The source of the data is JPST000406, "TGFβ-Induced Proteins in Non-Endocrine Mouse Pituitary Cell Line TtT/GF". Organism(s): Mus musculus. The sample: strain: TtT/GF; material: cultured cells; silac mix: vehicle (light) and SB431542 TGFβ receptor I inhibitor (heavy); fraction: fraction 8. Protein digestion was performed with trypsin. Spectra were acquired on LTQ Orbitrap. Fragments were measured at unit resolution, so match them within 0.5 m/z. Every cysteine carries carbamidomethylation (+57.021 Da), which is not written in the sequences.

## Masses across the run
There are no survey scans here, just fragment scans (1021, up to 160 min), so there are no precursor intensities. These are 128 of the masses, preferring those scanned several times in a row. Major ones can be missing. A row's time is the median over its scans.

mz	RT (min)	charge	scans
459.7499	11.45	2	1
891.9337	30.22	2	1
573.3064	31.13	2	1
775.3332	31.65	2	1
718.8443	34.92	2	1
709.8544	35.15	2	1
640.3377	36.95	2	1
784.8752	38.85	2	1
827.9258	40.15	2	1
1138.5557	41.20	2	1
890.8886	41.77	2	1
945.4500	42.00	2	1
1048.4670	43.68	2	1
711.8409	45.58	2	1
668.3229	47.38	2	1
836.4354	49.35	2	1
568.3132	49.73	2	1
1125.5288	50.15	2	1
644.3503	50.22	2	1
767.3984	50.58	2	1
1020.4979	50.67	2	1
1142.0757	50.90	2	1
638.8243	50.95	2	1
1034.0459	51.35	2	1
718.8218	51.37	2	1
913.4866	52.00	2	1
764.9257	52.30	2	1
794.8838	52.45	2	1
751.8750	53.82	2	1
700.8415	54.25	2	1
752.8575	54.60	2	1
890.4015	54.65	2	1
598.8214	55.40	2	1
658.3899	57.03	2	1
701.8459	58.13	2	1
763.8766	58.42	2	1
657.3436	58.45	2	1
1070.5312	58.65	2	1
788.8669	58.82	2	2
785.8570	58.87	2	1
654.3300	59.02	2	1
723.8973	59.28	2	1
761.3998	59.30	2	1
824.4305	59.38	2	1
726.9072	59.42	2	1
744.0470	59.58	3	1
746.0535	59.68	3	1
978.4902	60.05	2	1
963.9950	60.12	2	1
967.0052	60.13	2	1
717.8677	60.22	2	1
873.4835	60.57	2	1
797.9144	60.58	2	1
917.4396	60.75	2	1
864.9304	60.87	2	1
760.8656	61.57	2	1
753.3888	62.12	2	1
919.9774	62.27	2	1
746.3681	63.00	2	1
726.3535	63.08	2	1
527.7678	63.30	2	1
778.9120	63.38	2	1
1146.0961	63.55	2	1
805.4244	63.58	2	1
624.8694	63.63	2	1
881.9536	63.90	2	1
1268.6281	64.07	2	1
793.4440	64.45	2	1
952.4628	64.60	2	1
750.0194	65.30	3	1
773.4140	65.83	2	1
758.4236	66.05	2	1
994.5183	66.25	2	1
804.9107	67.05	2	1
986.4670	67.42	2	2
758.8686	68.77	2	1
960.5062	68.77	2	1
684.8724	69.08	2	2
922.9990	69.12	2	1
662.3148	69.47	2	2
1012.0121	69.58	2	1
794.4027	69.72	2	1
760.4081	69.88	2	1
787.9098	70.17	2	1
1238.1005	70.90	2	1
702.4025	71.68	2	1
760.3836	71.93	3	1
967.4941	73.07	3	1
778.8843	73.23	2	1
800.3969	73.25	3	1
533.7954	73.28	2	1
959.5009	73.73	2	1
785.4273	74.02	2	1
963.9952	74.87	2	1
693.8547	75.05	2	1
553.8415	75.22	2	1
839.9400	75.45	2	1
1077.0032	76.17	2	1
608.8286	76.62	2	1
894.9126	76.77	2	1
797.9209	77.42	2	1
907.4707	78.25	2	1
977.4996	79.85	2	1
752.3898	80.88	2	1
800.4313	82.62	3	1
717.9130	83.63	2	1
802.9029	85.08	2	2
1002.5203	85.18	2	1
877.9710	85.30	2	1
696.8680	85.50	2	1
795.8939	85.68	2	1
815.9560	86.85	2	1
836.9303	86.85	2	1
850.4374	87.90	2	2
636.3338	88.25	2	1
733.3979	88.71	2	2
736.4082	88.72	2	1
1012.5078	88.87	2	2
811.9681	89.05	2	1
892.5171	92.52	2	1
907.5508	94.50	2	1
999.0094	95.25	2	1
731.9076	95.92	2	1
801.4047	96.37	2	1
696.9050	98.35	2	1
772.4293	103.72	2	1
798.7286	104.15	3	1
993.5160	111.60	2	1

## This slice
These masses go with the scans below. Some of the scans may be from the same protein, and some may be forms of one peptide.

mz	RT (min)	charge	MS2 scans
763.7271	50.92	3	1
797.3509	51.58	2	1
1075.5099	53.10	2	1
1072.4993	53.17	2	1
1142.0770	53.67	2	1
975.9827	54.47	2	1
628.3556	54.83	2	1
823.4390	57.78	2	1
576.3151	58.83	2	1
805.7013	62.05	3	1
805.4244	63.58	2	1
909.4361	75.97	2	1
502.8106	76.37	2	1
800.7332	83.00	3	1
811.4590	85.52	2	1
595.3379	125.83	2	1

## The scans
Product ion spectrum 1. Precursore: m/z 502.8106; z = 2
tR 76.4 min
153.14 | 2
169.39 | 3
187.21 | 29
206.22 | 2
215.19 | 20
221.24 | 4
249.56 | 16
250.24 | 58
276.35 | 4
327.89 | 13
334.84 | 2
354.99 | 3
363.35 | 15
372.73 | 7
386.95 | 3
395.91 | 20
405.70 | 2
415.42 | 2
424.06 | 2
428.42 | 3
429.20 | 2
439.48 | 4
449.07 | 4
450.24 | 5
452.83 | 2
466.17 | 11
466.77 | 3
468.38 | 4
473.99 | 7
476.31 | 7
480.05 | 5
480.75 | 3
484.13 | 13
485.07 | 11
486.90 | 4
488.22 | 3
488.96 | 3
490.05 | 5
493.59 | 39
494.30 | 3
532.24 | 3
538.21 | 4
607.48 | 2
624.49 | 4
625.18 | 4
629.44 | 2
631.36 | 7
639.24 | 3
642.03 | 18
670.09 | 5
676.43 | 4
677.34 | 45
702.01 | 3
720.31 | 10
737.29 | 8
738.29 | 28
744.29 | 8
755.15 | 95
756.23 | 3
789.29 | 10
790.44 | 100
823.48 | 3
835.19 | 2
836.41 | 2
Proposed peptides:
  DVLSNLIPK[Label:13C(6)] (0.99)
Annotation: y1 = 153.14, a2 = 187.21, b2 = 215.19, y2 = 250.24, b3 = 327.89, y3 = 363.35, y7++ = 395.91, y4 = 476.31, p-H2O++ = 493.59, b6-NH3 = 625.18, y6 = 677.34, b7-H2O = 737.29, b7-NH3 = 738.29, b7 = 755.15, b7 iso1 = 756.23, y7 = 790.44

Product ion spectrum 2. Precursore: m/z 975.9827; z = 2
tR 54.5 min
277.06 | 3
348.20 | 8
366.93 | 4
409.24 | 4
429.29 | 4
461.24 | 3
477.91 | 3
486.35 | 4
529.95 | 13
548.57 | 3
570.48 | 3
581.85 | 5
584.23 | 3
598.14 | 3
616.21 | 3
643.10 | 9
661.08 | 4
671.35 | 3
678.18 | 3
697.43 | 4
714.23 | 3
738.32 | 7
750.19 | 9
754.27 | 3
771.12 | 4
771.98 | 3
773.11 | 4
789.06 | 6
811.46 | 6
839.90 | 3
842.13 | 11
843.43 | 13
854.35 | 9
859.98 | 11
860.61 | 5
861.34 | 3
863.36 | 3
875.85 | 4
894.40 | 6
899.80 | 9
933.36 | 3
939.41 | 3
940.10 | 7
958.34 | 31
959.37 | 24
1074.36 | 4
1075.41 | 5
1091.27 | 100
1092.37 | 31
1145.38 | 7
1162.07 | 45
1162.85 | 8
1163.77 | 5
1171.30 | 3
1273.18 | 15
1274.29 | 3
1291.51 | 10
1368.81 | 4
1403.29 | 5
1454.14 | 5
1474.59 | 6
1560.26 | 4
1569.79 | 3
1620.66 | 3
Proposed peptides:
  TVFEALQAPACHENMVK[Label:13C(6)] (0.99)
Annotation: b5-H2O = 529.95, b6-H2O = 643.10, b6 = 661.08, b7-H2O = 771.12, b7 = 789.06, b8-H2O = 842.13, b8-NH3 = 843.43, b8 = 859.98, y15++ = 875.85, b16++ = 899.80, b9-H2O = 939.41, y9-NH3 = 1074.36, y9 = 1091.27, y9 iso1 = 1092.37, y10-NH3 = 1145.38, y10 = 1162.07, b11-NH3 = 1171.30, y11-NH3 = 1273.18, y11-NH3 iso1 = 1274.29, y13 = 1474.59

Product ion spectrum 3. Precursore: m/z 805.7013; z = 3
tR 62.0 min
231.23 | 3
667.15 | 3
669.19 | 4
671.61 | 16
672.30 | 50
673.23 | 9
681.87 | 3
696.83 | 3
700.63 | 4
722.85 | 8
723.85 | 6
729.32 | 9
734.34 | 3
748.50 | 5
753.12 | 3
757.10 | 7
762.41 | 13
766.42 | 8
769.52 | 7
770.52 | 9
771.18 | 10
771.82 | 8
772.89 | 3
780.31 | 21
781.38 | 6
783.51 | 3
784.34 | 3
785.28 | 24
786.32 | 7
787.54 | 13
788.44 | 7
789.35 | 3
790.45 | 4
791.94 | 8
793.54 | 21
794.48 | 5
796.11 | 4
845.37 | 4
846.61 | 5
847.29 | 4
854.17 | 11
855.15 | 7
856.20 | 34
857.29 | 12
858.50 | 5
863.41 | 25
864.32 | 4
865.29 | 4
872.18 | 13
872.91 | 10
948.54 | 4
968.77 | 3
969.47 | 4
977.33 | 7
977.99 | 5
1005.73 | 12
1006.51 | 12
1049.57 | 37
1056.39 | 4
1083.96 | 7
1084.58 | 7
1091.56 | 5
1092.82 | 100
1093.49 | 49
Proposed peptides:
  TESSGGWQNHDCSIALPYVCK[Label:13C(6)] (0.99)
Annotation: y5 = 672.30, y5 iso1 = 673.23, y19+++ = 729.32, b14-H2O++ = 771.18, b14++ = 780.31, y6 = 785.28, y6 iso1 = 786.32, y13++ = 791.94, y7 or y14++ = 856.20, b16-H2O++ = 863.41, b16++ = 872.18, y8 = 969.47, y16++ = 977.33, y17++ = 1005.73, y18++ = 1049.57, y9 = 1056.39, y19++ = 1092.82

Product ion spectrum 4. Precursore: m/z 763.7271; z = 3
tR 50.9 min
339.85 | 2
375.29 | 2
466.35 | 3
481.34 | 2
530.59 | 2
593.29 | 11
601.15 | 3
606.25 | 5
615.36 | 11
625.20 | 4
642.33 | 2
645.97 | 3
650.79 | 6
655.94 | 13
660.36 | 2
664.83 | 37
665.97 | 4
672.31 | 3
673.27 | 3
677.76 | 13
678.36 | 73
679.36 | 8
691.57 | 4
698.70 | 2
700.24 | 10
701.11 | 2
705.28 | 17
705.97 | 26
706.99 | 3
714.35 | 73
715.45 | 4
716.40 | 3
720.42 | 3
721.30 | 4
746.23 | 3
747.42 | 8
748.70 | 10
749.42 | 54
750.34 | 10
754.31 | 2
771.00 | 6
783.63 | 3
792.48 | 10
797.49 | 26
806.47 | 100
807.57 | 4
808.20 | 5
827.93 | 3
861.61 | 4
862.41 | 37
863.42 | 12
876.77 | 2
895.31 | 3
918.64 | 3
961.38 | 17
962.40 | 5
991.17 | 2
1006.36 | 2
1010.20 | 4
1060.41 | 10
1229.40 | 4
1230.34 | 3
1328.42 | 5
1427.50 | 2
Proposed peptides:
  SGYQQAASEHGLVVIAPDTSPR[Label:13C(6)] (0.99)
Annotation: y7++ = 375.29, y4 = 466.35, y9++ = 481.34, b12++ = 615.36, b13-H2O++ = 655.94, b13++ = 664.83, y6 = 678.36, y6 iso1 = 679.36, b14-H2O++ = 705.28, b14++ = 714.35, y14++ = 748.70, y7 = 749.42, y7 iso1 = 750.34, b15++ = 771.00, y15++ = 792.48, b16-H2O++ = 797.49, b16++ = 806.47, y16++ = 827.93, y8 = 862.41, y9 = 961.38, y9 iso1 = 962.40, b20++ = 1006.36, y10 = 1060.41, b12 = 1229.40, b12 iso1 = 1230.34, b13 = 1328.42, b14 = 1427.50

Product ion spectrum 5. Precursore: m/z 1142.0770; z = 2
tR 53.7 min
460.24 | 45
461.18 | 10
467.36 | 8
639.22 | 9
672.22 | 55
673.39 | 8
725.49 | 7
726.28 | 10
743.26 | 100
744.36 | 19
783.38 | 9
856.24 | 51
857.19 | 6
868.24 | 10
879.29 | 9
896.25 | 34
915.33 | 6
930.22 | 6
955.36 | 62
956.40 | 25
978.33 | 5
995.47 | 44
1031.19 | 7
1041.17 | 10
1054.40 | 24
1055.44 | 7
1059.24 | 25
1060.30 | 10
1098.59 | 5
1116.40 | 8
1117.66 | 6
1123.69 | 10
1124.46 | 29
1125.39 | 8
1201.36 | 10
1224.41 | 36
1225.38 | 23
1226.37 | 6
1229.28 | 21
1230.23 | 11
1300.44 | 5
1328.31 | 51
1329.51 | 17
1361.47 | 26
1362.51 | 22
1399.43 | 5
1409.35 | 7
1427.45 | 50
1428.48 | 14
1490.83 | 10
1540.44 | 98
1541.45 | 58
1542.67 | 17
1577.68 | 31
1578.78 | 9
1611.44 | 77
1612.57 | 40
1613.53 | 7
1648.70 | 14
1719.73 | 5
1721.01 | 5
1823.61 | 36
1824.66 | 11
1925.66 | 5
Relative to scan 4, the neutral mass is about 6.02 Da lighter. Shared peaks include scan 4's b12, b13 and b14. Moved by the same mass: that scan's y4 to 460.24, y6 to 672.22, y7 to 743.26, y8 to 856.24, y9 to 955.36.
Proposed peptides:
  SGYQQAASEHGLVVIAPDTSPR (0.99)
Annotation: y4 = 460.24, y4 iso1 = 461.18, y6 = 672.22, y6 iso1 = 673.39, y7 = 743.26, y7 iso1 = 744.36, y8 = 856.24, y8 iso1 = 857.19, y18-H2O++ = 915.33, y9 = 955.36, y9 iso1 = 956.40, a10 = 1031.19, b10-H2O = 1041.17, y10 = 1054.40, y10 iso1 = 1055.44, b10 = 1059.24, b10 iso1 = 1060.30, y21++ = 1098.59, b11 = 1116.40, a12 = 1201.36, y12 = 1224.41, y12 iso1 = 1225.38, b12 = 1229.28, b12 iso1 = 1230.23, a13 = 1300.44, b13 = 1328.31, b13 iso1 = 1329.51, y13 = 1361.47, y13 iso1 = 1362.51, a14 = 1399.43, b14-H2O = 1409.35, b14 = 1427.45, b14 iso1 = 1428.48, y14 = 1490.83, b15 = 1540.44, b15 iso1 = 1541.45, y15 = 1577.68, y15 iso1 = 1578.78, b16 = 1611.44, b16 iso1 = 1612.57, y16 = 1648.70, y17 = 1719.73, b18 = 1823.61, b18 iso1 = 1824.66

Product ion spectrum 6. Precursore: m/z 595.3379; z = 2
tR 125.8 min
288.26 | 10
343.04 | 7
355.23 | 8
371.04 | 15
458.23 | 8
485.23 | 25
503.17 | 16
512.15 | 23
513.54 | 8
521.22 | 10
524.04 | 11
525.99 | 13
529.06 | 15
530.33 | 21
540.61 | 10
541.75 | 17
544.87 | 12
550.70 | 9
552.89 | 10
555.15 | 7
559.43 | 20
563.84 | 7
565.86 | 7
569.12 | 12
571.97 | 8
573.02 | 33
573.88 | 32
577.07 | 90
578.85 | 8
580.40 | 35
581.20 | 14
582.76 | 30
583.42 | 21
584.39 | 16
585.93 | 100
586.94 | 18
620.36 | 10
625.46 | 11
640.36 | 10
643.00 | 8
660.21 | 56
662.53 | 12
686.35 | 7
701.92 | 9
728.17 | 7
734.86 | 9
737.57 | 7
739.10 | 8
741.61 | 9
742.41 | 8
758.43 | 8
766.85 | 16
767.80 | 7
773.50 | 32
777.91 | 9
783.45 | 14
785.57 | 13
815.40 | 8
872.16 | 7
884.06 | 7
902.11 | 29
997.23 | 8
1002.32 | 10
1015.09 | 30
Proposed peptides:
  TWESALTGGK[Label:13C(6)]K[Label:13C(6)] (0.30)
Annotation: b2 = 288.26, y10++ = 544.87, p-H2O++ = 585.93, y7 = 686.35, y8 = 773.50

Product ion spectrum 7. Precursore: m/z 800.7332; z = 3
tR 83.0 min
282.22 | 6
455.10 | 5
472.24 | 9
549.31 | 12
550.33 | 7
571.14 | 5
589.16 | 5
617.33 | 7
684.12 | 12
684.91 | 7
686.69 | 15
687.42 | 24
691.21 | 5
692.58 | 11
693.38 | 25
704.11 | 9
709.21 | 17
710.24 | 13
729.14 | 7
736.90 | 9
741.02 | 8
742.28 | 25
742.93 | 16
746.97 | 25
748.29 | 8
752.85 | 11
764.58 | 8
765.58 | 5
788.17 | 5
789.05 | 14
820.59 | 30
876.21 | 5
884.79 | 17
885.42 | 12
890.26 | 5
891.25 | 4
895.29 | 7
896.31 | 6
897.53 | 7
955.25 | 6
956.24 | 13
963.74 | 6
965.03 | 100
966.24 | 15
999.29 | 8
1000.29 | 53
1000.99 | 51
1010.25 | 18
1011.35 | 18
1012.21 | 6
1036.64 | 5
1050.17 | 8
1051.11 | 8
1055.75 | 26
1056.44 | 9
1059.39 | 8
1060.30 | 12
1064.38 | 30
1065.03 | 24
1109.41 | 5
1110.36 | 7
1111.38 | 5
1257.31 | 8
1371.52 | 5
Proposed peptides:
  SGQQACEGVGSFLLYSVHEGIR[Label:13C(6)] (0.90)
Annotation: b5-NH3 = 455.10, b5 = 472.24, y5 = 617.33, y13++ = 742.28, y20+++ = 752.85, y15++ = 820.59, y16++ = 884.79, y17-H2O++ or b10-H2O = 956.24, y17++ = 965.03, y18++ = 1000.29, y19-H2O++ = 1055.75, y19++ = 1064.38

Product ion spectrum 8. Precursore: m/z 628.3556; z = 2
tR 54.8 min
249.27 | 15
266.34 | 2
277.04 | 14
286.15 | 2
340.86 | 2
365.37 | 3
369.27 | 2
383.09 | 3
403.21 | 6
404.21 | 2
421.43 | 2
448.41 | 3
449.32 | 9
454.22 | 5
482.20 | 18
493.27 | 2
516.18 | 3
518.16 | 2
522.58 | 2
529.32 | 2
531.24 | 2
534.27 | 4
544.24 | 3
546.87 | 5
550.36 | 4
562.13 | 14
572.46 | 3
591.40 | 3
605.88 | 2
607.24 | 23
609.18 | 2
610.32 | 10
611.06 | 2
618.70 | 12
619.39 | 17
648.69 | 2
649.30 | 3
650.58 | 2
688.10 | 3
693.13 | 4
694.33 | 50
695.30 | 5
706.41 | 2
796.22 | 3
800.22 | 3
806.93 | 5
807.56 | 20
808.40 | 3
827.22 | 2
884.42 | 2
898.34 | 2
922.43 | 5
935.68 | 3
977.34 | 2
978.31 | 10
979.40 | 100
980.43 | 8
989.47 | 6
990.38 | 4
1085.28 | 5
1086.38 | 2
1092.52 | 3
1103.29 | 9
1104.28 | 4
Proposed peptides:
  YLGDLSGGQVLK[Label:13C(6)] (0.99)
Annotation: b2 = 277.04, y4 = 493.27, a5 = 534.27, b5-H2O = 544.24, y11++ = 546.87, y5 = 550.36, b5 = 562.13, y6 = 607.24, p-H2O++ = 619.39, b6 = 649.30, y7 = 694.33, y7 iso1 = 695.30, y8 = 807.56, y8 iso1 = 808.40, y9 = 922.43, y10 = 979.40, y10 iso1 = 980.43, b10 = 990.38, y11 = 1092.52

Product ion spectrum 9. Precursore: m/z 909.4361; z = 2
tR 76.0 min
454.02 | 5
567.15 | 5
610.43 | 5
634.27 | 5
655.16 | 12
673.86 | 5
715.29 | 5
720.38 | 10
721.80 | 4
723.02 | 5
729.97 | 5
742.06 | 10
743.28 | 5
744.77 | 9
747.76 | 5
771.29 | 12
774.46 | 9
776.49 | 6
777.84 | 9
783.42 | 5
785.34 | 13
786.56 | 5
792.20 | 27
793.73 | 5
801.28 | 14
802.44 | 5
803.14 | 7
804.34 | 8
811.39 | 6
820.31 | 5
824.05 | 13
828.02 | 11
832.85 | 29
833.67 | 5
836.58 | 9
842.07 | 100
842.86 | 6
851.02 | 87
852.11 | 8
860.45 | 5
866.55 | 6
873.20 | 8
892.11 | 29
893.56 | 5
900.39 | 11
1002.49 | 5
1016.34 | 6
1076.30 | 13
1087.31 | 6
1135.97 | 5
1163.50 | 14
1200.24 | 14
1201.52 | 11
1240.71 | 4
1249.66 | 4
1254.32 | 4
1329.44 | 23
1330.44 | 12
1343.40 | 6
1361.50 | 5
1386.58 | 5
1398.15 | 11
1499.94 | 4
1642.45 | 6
Proposed peptides:
  GMHMPTSPTFLEGNTVV (0.99)
Annotation: b6 = 655.16, b7 = 742.06, b15++ = 801.28, b16++ = 851.02, p-H2O++ = 900.39, y10 = 1076.30, b10 = 1087.31, y11 = 1163.50, b11 = 1200.24, b12 = 1329.44, b12 iso1 = 1330.44, y13-H2O = 1343.40, y13 = 1361.50, b13 = 1386.58

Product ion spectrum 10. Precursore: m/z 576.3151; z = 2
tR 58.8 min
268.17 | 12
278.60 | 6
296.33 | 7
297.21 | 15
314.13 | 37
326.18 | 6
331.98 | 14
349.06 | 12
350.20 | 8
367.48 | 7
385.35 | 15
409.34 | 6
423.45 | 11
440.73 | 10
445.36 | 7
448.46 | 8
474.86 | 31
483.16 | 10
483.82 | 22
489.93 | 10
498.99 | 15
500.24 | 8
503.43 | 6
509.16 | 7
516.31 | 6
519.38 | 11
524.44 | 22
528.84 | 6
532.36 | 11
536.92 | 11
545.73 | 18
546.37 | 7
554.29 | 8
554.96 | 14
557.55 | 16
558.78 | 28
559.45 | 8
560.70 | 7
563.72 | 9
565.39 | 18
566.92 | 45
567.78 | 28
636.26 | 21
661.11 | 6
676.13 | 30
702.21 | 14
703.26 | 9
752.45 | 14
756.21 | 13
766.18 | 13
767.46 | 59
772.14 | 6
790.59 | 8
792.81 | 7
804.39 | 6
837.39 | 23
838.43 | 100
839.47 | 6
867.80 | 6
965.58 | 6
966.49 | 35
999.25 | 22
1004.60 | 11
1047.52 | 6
Proposed peptides:
  NAQAMADALLK[Label:13C(6)] (0.99)
Annotation: b3-NH3 = 297.21, b3 = 314.13, b4 = 385.35, y9-H2O++ = 474.86, y9++ = 483.82, b5 = 516.31, y10++ = 519.38, y5 = 565.39, p-H2O++ = 566.92, y6 = 636.26, b7 = 702.21, b8-NH3 = 756.21, y7 = 767.46, y8 = 838.43, y8 iso1 = 839.47, y9 = 966.49

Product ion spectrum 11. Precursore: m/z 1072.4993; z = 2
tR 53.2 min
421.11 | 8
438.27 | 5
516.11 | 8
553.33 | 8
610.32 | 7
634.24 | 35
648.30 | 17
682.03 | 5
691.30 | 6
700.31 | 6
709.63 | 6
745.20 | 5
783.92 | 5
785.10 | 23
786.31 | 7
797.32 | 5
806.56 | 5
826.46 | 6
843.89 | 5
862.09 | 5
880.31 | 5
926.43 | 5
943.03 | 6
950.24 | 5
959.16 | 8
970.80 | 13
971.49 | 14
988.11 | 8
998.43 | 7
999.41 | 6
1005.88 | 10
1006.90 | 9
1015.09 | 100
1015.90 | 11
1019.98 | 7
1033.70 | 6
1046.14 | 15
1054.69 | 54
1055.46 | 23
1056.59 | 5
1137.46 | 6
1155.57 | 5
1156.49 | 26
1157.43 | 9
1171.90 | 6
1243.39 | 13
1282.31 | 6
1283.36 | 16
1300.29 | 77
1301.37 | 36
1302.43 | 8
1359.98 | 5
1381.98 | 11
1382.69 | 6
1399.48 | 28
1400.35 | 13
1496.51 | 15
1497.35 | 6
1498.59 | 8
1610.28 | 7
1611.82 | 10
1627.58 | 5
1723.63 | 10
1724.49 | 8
Proposed peptides:
  DGSGSIEVVGSGQWHNINCK (0.99)
Annotation: y3 = 421.11, y4-H2O = 516.11, y5 = 648.30, y12++ = 700.31, b8 = 745.20, y6 = 785.10, y17++ = 943.03, y7 = 971.49, b11 = 988.11, y19-H2O++ = 1005.88, y19++ = 1015.09, b13-H2O = 1155.57, y9 = 1156.49, y9 iso1 = 1157.43, y10 = 1243.39, y11-H2O = 1282.31, y11-NH3 = 1283.36, y11 = 1300.29, y11 iso1 = 1301.37, y12 = 1399.48, y12 iso1 = 1400.35, b15 = 1496.51, b15 iso1 = 1497.35, y13 = 1498.59, y14 = 1627.58, b17 = 1723.63, b17 iso1 = 1724.49

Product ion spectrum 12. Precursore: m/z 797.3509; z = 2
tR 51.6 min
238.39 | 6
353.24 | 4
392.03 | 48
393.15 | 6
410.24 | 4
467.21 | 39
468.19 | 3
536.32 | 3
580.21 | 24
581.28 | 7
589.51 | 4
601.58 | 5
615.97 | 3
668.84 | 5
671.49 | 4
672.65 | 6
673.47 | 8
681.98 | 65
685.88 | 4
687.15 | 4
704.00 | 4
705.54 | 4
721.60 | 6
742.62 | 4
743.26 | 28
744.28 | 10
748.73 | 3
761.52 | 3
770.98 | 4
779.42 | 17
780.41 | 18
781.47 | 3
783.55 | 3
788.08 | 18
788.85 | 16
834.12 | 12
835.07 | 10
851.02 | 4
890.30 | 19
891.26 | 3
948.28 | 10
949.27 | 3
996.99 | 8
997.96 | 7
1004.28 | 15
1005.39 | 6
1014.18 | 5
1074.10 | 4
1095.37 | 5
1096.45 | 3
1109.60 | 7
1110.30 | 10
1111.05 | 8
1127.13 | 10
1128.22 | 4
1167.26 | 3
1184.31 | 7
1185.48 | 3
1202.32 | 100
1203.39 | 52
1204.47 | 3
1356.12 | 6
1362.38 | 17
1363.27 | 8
Proposed peptides:
  CACPTNFYLGGDGR[Label:13C(6)] (0.99)
Annotation: y3 = 353.24, b3 = 392.03, y4 = 410.24, y5 = 467.21, y5 iso1 = 468.19, y6 = 580.21, y6 iso1 = 581.28, y12++ = 681.98, b6-NH3 = 687.15, b6 = 704.00, y7 = 743.26, y7 iso1 = 744.28, p-H2O++ = 788.08, b7-NH3 = 834.12, b7 = 851.02, y8 = 890.30, y8 iso1 = 891.26, y9 = 1004.28, y9 iso1 = 1005.39, b8 = 1014.18, b9-NH3 = 1110.30, b9 = 1127.13, b9 iso1 = 1128.22, b10-NH3 = 1167.26, b10 = 1184.31, y11 = 1202.32, y11 iso1 = 1203.39, y12 = 1362.38, y12 iso1 = 1363.27

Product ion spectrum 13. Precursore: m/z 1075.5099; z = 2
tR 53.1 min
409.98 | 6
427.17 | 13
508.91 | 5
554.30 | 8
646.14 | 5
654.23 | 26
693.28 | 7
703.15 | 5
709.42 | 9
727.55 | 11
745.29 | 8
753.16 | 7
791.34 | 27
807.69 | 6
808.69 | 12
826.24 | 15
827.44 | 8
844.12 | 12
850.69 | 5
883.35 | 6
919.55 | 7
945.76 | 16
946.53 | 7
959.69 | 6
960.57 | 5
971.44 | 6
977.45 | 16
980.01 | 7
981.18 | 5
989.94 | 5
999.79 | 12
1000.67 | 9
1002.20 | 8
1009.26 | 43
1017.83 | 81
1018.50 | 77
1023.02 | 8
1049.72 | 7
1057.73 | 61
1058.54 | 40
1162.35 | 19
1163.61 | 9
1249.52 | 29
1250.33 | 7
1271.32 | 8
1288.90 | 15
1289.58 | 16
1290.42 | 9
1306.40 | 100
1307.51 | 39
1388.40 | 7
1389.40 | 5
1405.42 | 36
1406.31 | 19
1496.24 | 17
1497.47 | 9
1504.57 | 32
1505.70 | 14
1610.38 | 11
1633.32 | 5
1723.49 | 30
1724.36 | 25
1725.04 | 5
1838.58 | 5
Compared with scan 11, the neutral mass is about 6.02 Da heavier. Recurring here: that scan's b8 and b17. Moved by the same mass: that scan's y3 to 427.17, y5 to 654.23, y6 to 791.34, y7 to 977.45, y9 to 1162.35.
Proposed peptides:
  DGSGSIEVVGSGQWHNINCK[Label:13C(6)] (0.99)
Annotation: y3-NH3 = 409.98, y3 = 427.17, b7 = 646.14, y5 = 654.23, y12++ = 703.15, b8 = 745.29, y6 = 791.34, b9-H2O = 826.24, b9-H2O iso1 = 827.44, b9 = 844.12, b10-H2O = 883.35, y17++ = 945.76, y7 = 977.45, y19++ = 1017.83, y9 = 1162.35, y10 = 1249.52, y10 iso1 = 1250.33, y11 = 1306.40, y11 iso1 = 1307.51, y12-NH3 = 1388.40, y12-NH3 iso1 = 1389.40, y12 = 1405.42, y12 iso1 = 1406.31, y13 = 1504.57, y13 iso1 = 1505.70, b16 = 1610.38, b17 = 1723.49, b17 iso1 = 1724.36

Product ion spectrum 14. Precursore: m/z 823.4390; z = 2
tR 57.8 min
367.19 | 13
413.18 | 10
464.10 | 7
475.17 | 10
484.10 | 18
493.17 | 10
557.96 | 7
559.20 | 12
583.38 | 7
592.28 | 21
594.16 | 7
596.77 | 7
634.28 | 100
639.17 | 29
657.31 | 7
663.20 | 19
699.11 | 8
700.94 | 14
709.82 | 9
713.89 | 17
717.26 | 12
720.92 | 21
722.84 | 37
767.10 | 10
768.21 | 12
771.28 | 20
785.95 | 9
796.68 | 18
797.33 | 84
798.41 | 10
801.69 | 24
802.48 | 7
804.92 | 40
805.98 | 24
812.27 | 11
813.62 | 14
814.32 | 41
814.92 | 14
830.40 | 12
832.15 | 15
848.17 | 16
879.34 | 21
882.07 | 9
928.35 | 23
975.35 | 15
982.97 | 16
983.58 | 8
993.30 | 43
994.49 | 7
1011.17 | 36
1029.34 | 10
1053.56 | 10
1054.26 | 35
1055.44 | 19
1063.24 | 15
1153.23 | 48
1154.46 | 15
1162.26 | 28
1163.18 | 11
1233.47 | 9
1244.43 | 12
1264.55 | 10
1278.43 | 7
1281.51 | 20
Proposed peptides:
  GLGHQVATDALVAMEK[Label:13C(6)] (0.99)
Annotation: y3 = 413.18, b5-H2O = 475.17, y4 = 484.10, b5 = 493.17, y5 = 583.38, b6 = 592.28, b7 = 663.20, y13++ = 709.82, y7 = 767.10, p-H2O++ = 814.32, b9 = 879.34, y9 = 983.58, y10 = 1054.26, y10 iso1 = 1055.44, b11 = 1063.24, y11 = 1153.23, b13 = 1233.47, y12-NH3 = 1264.55, y12 = 1281.51

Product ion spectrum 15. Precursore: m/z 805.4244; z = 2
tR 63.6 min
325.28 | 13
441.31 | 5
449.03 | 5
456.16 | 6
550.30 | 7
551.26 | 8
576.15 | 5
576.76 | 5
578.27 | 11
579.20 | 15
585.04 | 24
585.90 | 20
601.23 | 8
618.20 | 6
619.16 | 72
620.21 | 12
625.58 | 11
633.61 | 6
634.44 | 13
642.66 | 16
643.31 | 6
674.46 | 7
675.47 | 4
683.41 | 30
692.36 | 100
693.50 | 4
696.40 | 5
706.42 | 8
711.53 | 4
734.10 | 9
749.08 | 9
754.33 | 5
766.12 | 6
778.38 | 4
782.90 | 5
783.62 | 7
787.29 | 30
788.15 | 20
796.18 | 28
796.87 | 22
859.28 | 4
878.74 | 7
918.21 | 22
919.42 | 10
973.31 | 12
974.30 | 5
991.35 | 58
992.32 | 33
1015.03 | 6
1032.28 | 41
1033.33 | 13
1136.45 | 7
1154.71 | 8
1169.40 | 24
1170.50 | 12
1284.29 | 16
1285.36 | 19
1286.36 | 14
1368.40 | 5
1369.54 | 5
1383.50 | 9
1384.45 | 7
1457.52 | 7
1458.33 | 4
Proposed peptides:
  LIVDHNIADYMTAK[Label:13C(6)] (0.99)
Annotation: y3 = 325.28, b4 = 441.31, y4 = 456.16, a5 = 550.30, b5 = 578.27, y10++ = 585.04, y5-H2O = 601.23, y5 = 619.16, y5 iso1 = 620.21, y11++ = 642.66, y12-H2O++ = 683.41, b6 or y12++ = 692.36, y6 = 734.10, y13++ = 749.08, b7-H2O or y7-H2O = 787.29, p-H2O++ = 796.18, b8-NH3 = 859.28, y8 = 918.21, b9-H2O = 973.31, b9 = 991.35, b9 iso1 = 992.32, y9 = 1032.28, y9 iso1 = 1033.33, b10-H2O = 1136.45, y10 = 1169.40, y10 iso1 = 1170.50, y11 = 1284.29, b11 = 1285.36, b11 iso1 = 1286.36, b12-H2O = 1368.40, y12 = 1383.50, y12 iso1 = 1384.45, b13 = 1457.52, b13 iso1 = 1458.33

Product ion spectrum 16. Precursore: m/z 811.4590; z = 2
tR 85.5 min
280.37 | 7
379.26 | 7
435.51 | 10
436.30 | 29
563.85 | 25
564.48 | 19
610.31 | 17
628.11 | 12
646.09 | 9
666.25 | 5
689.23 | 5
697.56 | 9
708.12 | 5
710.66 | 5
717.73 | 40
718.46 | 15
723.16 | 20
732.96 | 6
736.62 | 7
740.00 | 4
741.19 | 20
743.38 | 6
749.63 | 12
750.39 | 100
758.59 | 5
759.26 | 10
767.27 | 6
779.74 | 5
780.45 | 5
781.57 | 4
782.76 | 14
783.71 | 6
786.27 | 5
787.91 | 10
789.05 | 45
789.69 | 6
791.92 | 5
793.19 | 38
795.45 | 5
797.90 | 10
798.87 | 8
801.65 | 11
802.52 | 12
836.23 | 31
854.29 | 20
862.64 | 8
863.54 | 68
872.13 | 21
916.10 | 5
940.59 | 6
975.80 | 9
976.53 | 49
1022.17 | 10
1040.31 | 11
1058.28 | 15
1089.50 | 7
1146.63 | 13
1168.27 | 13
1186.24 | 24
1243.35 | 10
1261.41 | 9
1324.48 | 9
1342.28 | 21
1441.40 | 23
Proposed peptides:
  TSTADGLLLWQGVVR[Label:13C(6)] (0.99)
Annotation: y2 = 280.37, y3 = 379.26, y4 = 436.30, y5 = 564.48, b7-H2O = 628.11, b7 = 646.09, y13++ = 717.73, b8-H2O = 741.19, y6 = 750.39, b8 = 759.26, p-H2O++ = 802.52, b9-H2O = 854.29, y7 = 863.54, y8 = 976.53, b10 = 1058.28, y9 = 1089.50, y10 = 1146.63, b12 = 1243.35, b13-H2O = 1324.48

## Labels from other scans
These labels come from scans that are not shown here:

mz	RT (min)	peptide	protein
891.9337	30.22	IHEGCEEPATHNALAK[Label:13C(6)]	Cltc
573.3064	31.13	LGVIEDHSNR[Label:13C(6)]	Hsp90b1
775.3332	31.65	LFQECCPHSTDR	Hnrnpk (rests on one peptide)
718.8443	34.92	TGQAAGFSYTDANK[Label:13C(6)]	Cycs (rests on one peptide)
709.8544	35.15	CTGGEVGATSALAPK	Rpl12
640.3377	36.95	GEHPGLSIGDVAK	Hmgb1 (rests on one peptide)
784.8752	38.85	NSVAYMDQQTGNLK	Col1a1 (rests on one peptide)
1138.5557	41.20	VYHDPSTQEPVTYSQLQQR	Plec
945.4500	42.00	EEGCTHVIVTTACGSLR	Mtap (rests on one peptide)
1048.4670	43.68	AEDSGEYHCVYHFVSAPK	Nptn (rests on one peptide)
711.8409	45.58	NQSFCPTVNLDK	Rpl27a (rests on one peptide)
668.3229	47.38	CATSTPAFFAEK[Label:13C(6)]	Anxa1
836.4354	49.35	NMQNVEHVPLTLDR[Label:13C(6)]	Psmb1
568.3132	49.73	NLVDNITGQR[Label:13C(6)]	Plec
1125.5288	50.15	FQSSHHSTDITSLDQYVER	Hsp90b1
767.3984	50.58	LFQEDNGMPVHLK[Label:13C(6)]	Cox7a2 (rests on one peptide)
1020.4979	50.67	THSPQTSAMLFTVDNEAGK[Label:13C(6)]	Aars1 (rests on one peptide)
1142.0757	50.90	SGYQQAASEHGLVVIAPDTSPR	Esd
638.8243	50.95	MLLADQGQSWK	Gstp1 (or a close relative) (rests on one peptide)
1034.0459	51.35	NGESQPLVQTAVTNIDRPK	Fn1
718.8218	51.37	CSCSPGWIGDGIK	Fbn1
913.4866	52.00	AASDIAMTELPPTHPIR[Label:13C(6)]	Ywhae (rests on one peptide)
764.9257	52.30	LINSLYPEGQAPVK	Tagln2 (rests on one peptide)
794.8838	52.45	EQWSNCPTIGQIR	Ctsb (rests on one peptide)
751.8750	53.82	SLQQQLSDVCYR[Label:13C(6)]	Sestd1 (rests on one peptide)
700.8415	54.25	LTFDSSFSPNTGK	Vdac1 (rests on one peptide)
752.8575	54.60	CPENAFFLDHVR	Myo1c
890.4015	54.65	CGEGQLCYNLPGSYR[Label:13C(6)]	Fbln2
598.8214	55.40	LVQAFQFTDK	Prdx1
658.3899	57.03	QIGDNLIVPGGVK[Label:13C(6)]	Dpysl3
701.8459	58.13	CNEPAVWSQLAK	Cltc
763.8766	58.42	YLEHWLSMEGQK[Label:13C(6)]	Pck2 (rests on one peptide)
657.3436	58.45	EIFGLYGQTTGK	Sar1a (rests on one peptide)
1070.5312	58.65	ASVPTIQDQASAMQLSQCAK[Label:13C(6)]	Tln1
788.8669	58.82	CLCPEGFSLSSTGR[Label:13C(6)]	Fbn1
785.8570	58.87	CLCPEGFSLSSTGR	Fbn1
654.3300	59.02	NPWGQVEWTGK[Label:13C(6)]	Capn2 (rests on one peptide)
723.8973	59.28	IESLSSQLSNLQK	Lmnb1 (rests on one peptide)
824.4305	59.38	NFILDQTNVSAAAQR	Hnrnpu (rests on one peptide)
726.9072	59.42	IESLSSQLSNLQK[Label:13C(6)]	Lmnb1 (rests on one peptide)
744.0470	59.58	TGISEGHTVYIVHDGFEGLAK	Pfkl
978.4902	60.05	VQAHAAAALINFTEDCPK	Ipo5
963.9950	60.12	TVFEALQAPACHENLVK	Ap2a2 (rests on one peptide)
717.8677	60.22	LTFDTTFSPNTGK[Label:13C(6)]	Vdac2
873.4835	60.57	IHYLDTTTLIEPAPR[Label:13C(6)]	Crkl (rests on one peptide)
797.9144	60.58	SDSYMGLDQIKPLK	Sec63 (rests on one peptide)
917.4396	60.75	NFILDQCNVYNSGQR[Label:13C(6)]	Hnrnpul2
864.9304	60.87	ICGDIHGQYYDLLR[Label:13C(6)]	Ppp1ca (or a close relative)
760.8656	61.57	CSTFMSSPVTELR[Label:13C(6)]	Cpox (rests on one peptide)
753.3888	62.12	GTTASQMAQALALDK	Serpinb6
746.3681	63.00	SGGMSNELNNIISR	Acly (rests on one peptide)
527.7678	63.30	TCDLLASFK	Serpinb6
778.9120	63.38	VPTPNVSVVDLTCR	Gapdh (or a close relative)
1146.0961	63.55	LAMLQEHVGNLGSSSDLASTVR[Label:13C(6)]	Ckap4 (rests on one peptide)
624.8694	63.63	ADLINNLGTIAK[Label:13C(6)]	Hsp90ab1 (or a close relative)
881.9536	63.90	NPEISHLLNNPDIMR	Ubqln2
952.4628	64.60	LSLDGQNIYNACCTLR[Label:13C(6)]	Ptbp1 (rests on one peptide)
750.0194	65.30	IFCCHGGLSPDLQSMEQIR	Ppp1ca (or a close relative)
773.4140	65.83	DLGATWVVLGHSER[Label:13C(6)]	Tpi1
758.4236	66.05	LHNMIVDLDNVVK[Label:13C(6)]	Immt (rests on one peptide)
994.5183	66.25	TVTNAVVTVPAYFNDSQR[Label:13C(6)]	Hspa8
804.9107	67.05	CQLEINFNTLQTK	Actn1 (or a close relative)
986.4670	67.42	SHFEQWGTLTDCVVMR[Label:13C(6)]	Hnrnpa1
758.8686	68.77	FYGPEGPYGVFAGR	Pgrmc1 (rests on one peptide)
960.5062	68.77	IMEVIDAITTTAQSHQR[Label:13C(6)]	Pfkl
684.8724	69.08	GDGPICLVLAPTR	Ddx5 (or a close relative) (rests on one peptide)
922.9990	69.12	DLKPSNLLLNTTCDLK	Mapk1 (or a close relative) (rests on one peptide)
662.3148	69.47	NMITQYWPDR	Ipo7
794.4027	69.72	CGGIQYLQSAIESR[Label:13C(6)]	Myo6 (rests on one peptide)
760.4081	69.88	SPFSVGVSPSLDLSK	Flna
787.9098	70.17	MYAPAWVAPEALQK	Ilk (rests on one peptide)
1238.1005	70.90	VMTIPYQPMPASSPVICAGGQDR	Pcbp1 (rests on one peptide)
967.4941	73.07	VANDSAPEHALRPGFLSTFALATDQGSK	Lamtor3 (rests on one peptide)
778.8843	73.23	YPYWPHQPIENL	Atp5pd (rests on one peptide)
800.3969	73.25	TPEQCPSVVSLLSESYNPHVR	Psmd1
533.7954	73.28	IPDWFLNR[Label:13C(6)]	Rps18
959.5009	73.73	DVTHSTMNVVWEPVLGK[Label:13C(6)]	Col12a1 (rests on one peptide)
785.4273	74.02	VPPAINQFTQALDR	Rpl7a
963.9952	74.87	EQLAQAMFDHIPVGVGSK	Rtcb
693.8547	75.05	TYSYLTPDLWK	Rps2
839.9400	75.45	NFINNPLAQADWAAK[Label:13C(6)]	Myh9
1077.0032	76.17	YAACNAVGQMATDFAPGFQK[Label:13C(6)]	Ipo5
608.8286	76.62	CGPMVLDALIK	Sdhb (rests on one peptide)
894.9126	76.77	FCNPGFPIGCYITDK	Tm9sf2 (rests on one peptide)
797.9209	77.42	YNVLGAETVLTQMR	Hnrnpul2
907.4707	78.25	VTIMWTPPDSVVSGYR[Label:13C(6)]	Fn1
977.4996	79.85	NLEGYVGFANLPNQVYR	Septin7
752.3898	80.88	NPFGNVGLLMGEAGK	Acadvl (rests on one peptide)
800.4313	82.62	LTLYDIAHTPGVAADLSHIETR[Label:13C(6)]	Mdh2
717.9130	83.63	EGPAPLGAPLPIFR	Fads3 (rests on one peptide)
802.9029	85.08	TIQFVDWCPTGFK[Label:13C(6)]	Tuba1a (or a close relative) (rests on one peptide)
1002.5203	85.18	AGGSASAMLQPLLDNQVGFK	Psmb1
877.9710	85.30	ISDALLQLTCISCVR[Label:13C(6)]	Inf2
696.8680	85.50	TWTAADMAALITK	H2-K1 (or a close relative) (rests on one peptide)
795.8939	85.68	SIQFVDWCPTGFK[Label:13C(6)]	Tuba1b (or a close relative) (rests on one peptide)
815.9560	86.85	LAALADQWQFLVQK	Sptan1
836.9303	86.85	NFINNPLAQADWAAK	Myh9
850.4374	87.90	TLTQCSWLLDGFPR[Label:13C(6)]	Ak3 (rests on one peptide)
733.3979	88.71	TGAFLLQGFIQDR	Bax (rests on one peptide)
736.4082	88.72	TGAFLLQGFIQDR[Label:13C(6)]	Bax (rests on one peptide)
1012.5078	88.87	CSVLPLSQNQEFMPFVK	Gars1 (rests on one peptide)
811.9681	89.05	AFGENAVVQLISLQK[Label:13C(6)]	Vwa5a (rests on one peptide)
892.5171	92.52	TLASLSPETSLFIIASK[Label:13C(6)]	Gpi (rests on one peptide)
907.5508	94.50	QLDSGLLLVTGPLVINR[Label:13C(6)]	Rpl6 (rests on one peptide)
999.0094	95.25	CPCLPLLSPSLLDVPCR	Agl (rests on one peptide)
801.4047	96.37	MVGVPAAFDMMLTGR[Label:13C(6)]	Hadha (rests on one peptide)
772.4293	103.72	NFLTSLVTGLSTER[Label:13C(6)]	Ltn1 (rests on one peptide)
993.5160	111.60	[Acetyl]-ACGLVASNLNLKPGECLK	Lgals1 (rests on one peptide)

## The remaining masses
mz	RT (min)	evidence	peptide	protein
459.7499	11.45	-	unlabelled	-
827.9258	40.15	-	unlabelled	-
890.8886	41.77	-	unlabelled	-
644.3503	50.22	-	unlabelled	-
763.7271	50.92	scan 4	SGYQQAASEHGLVVIAPDTSPR[Label:13C(6)]	Esd
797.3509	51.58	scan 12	CACPTNFYLGGDGR[Label:13C(6)]	Lrp1
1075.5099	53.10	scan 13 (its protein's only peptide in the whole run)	DGSGSIEVVGSGQWHNINCK[Label:13C(6)]	Ifi205a (or a close relative) (rests on one peptide)
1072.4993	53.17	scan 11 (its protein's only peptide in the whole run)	DGSGSIEVVGSGQWHNINCK	Ifi205a (or a close relative) (rests on one peptide)
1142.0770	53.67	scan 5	SGYQQAASEHGLVVIAPDTSPR	Esd
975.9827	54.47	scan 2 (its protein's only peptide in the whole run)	TVFEALQAPACHENMVK[Label:13C(6)]	Ap2a1 (rests on one peptide)
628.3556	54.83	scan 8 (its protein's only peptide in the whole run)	YLGDLSGGQVLK[Label:13C(6)]	Hmox1 (rests on one peptide)
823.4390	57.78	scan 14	GLGHQVATDALVAMEK[Label:13C(6)]	Rtcb
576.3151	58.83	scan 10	NAQAMADALLK[Label:13C(6)]	Shmt2
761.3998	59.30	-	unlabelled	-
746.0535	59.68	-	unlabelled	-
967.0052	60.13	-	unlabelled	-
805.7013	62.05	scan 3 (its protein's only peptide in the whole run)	TESSGGWQNHDCSIALPYVCK[Label:13C(6)]	Mrc2 (rests on one peptide)
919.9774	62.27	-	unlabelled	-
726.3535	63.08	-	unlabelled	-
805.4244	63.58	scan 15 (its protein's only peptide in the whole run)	LIVDHNIADYMTAK[Label:13C(6)]	Prpf8 (rests on one peptide)
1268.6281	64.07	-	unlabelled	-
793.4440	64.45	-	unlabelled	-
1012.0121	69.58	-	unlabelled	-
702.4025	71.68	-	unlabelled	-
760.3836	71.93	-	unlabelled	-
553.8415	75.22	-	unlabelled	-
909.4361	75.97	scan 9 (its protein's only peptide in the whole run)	GMHMPTSPTFLEGNTVV	S1pr2 (rests on one peptide)
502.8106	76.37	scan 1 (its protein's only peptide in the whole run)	DVLSNLIPK[Label:13C(6)]	Cs (rests on one peptide)
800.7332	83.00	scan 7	SGQQACEGVGSFLLYSVHEGIR[Label:13C(6)]	Lrp1
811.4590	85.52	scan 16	TSTADGLLLWQGVVR[Label:13C(6)]	Hspg2
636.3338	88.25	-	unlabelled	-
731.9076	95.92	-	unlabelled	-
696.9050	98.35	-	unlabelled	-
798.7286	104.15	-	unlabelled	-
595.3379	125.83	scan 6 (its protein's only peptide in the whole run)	TWESALTGGK[Label:13C(6)]K[Label:13C(6)] (only a guess)	Fam149a, if the peptide is right (rests on one peptide)

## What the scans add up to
- Scans 7 and 12: 2 peptides of Prolow-density lipoprotein receptor-related protein 1 (Lrp1, Q91ZX7). These scans cover residues 1882-1903 and 3316-3329 of its 4545 residues.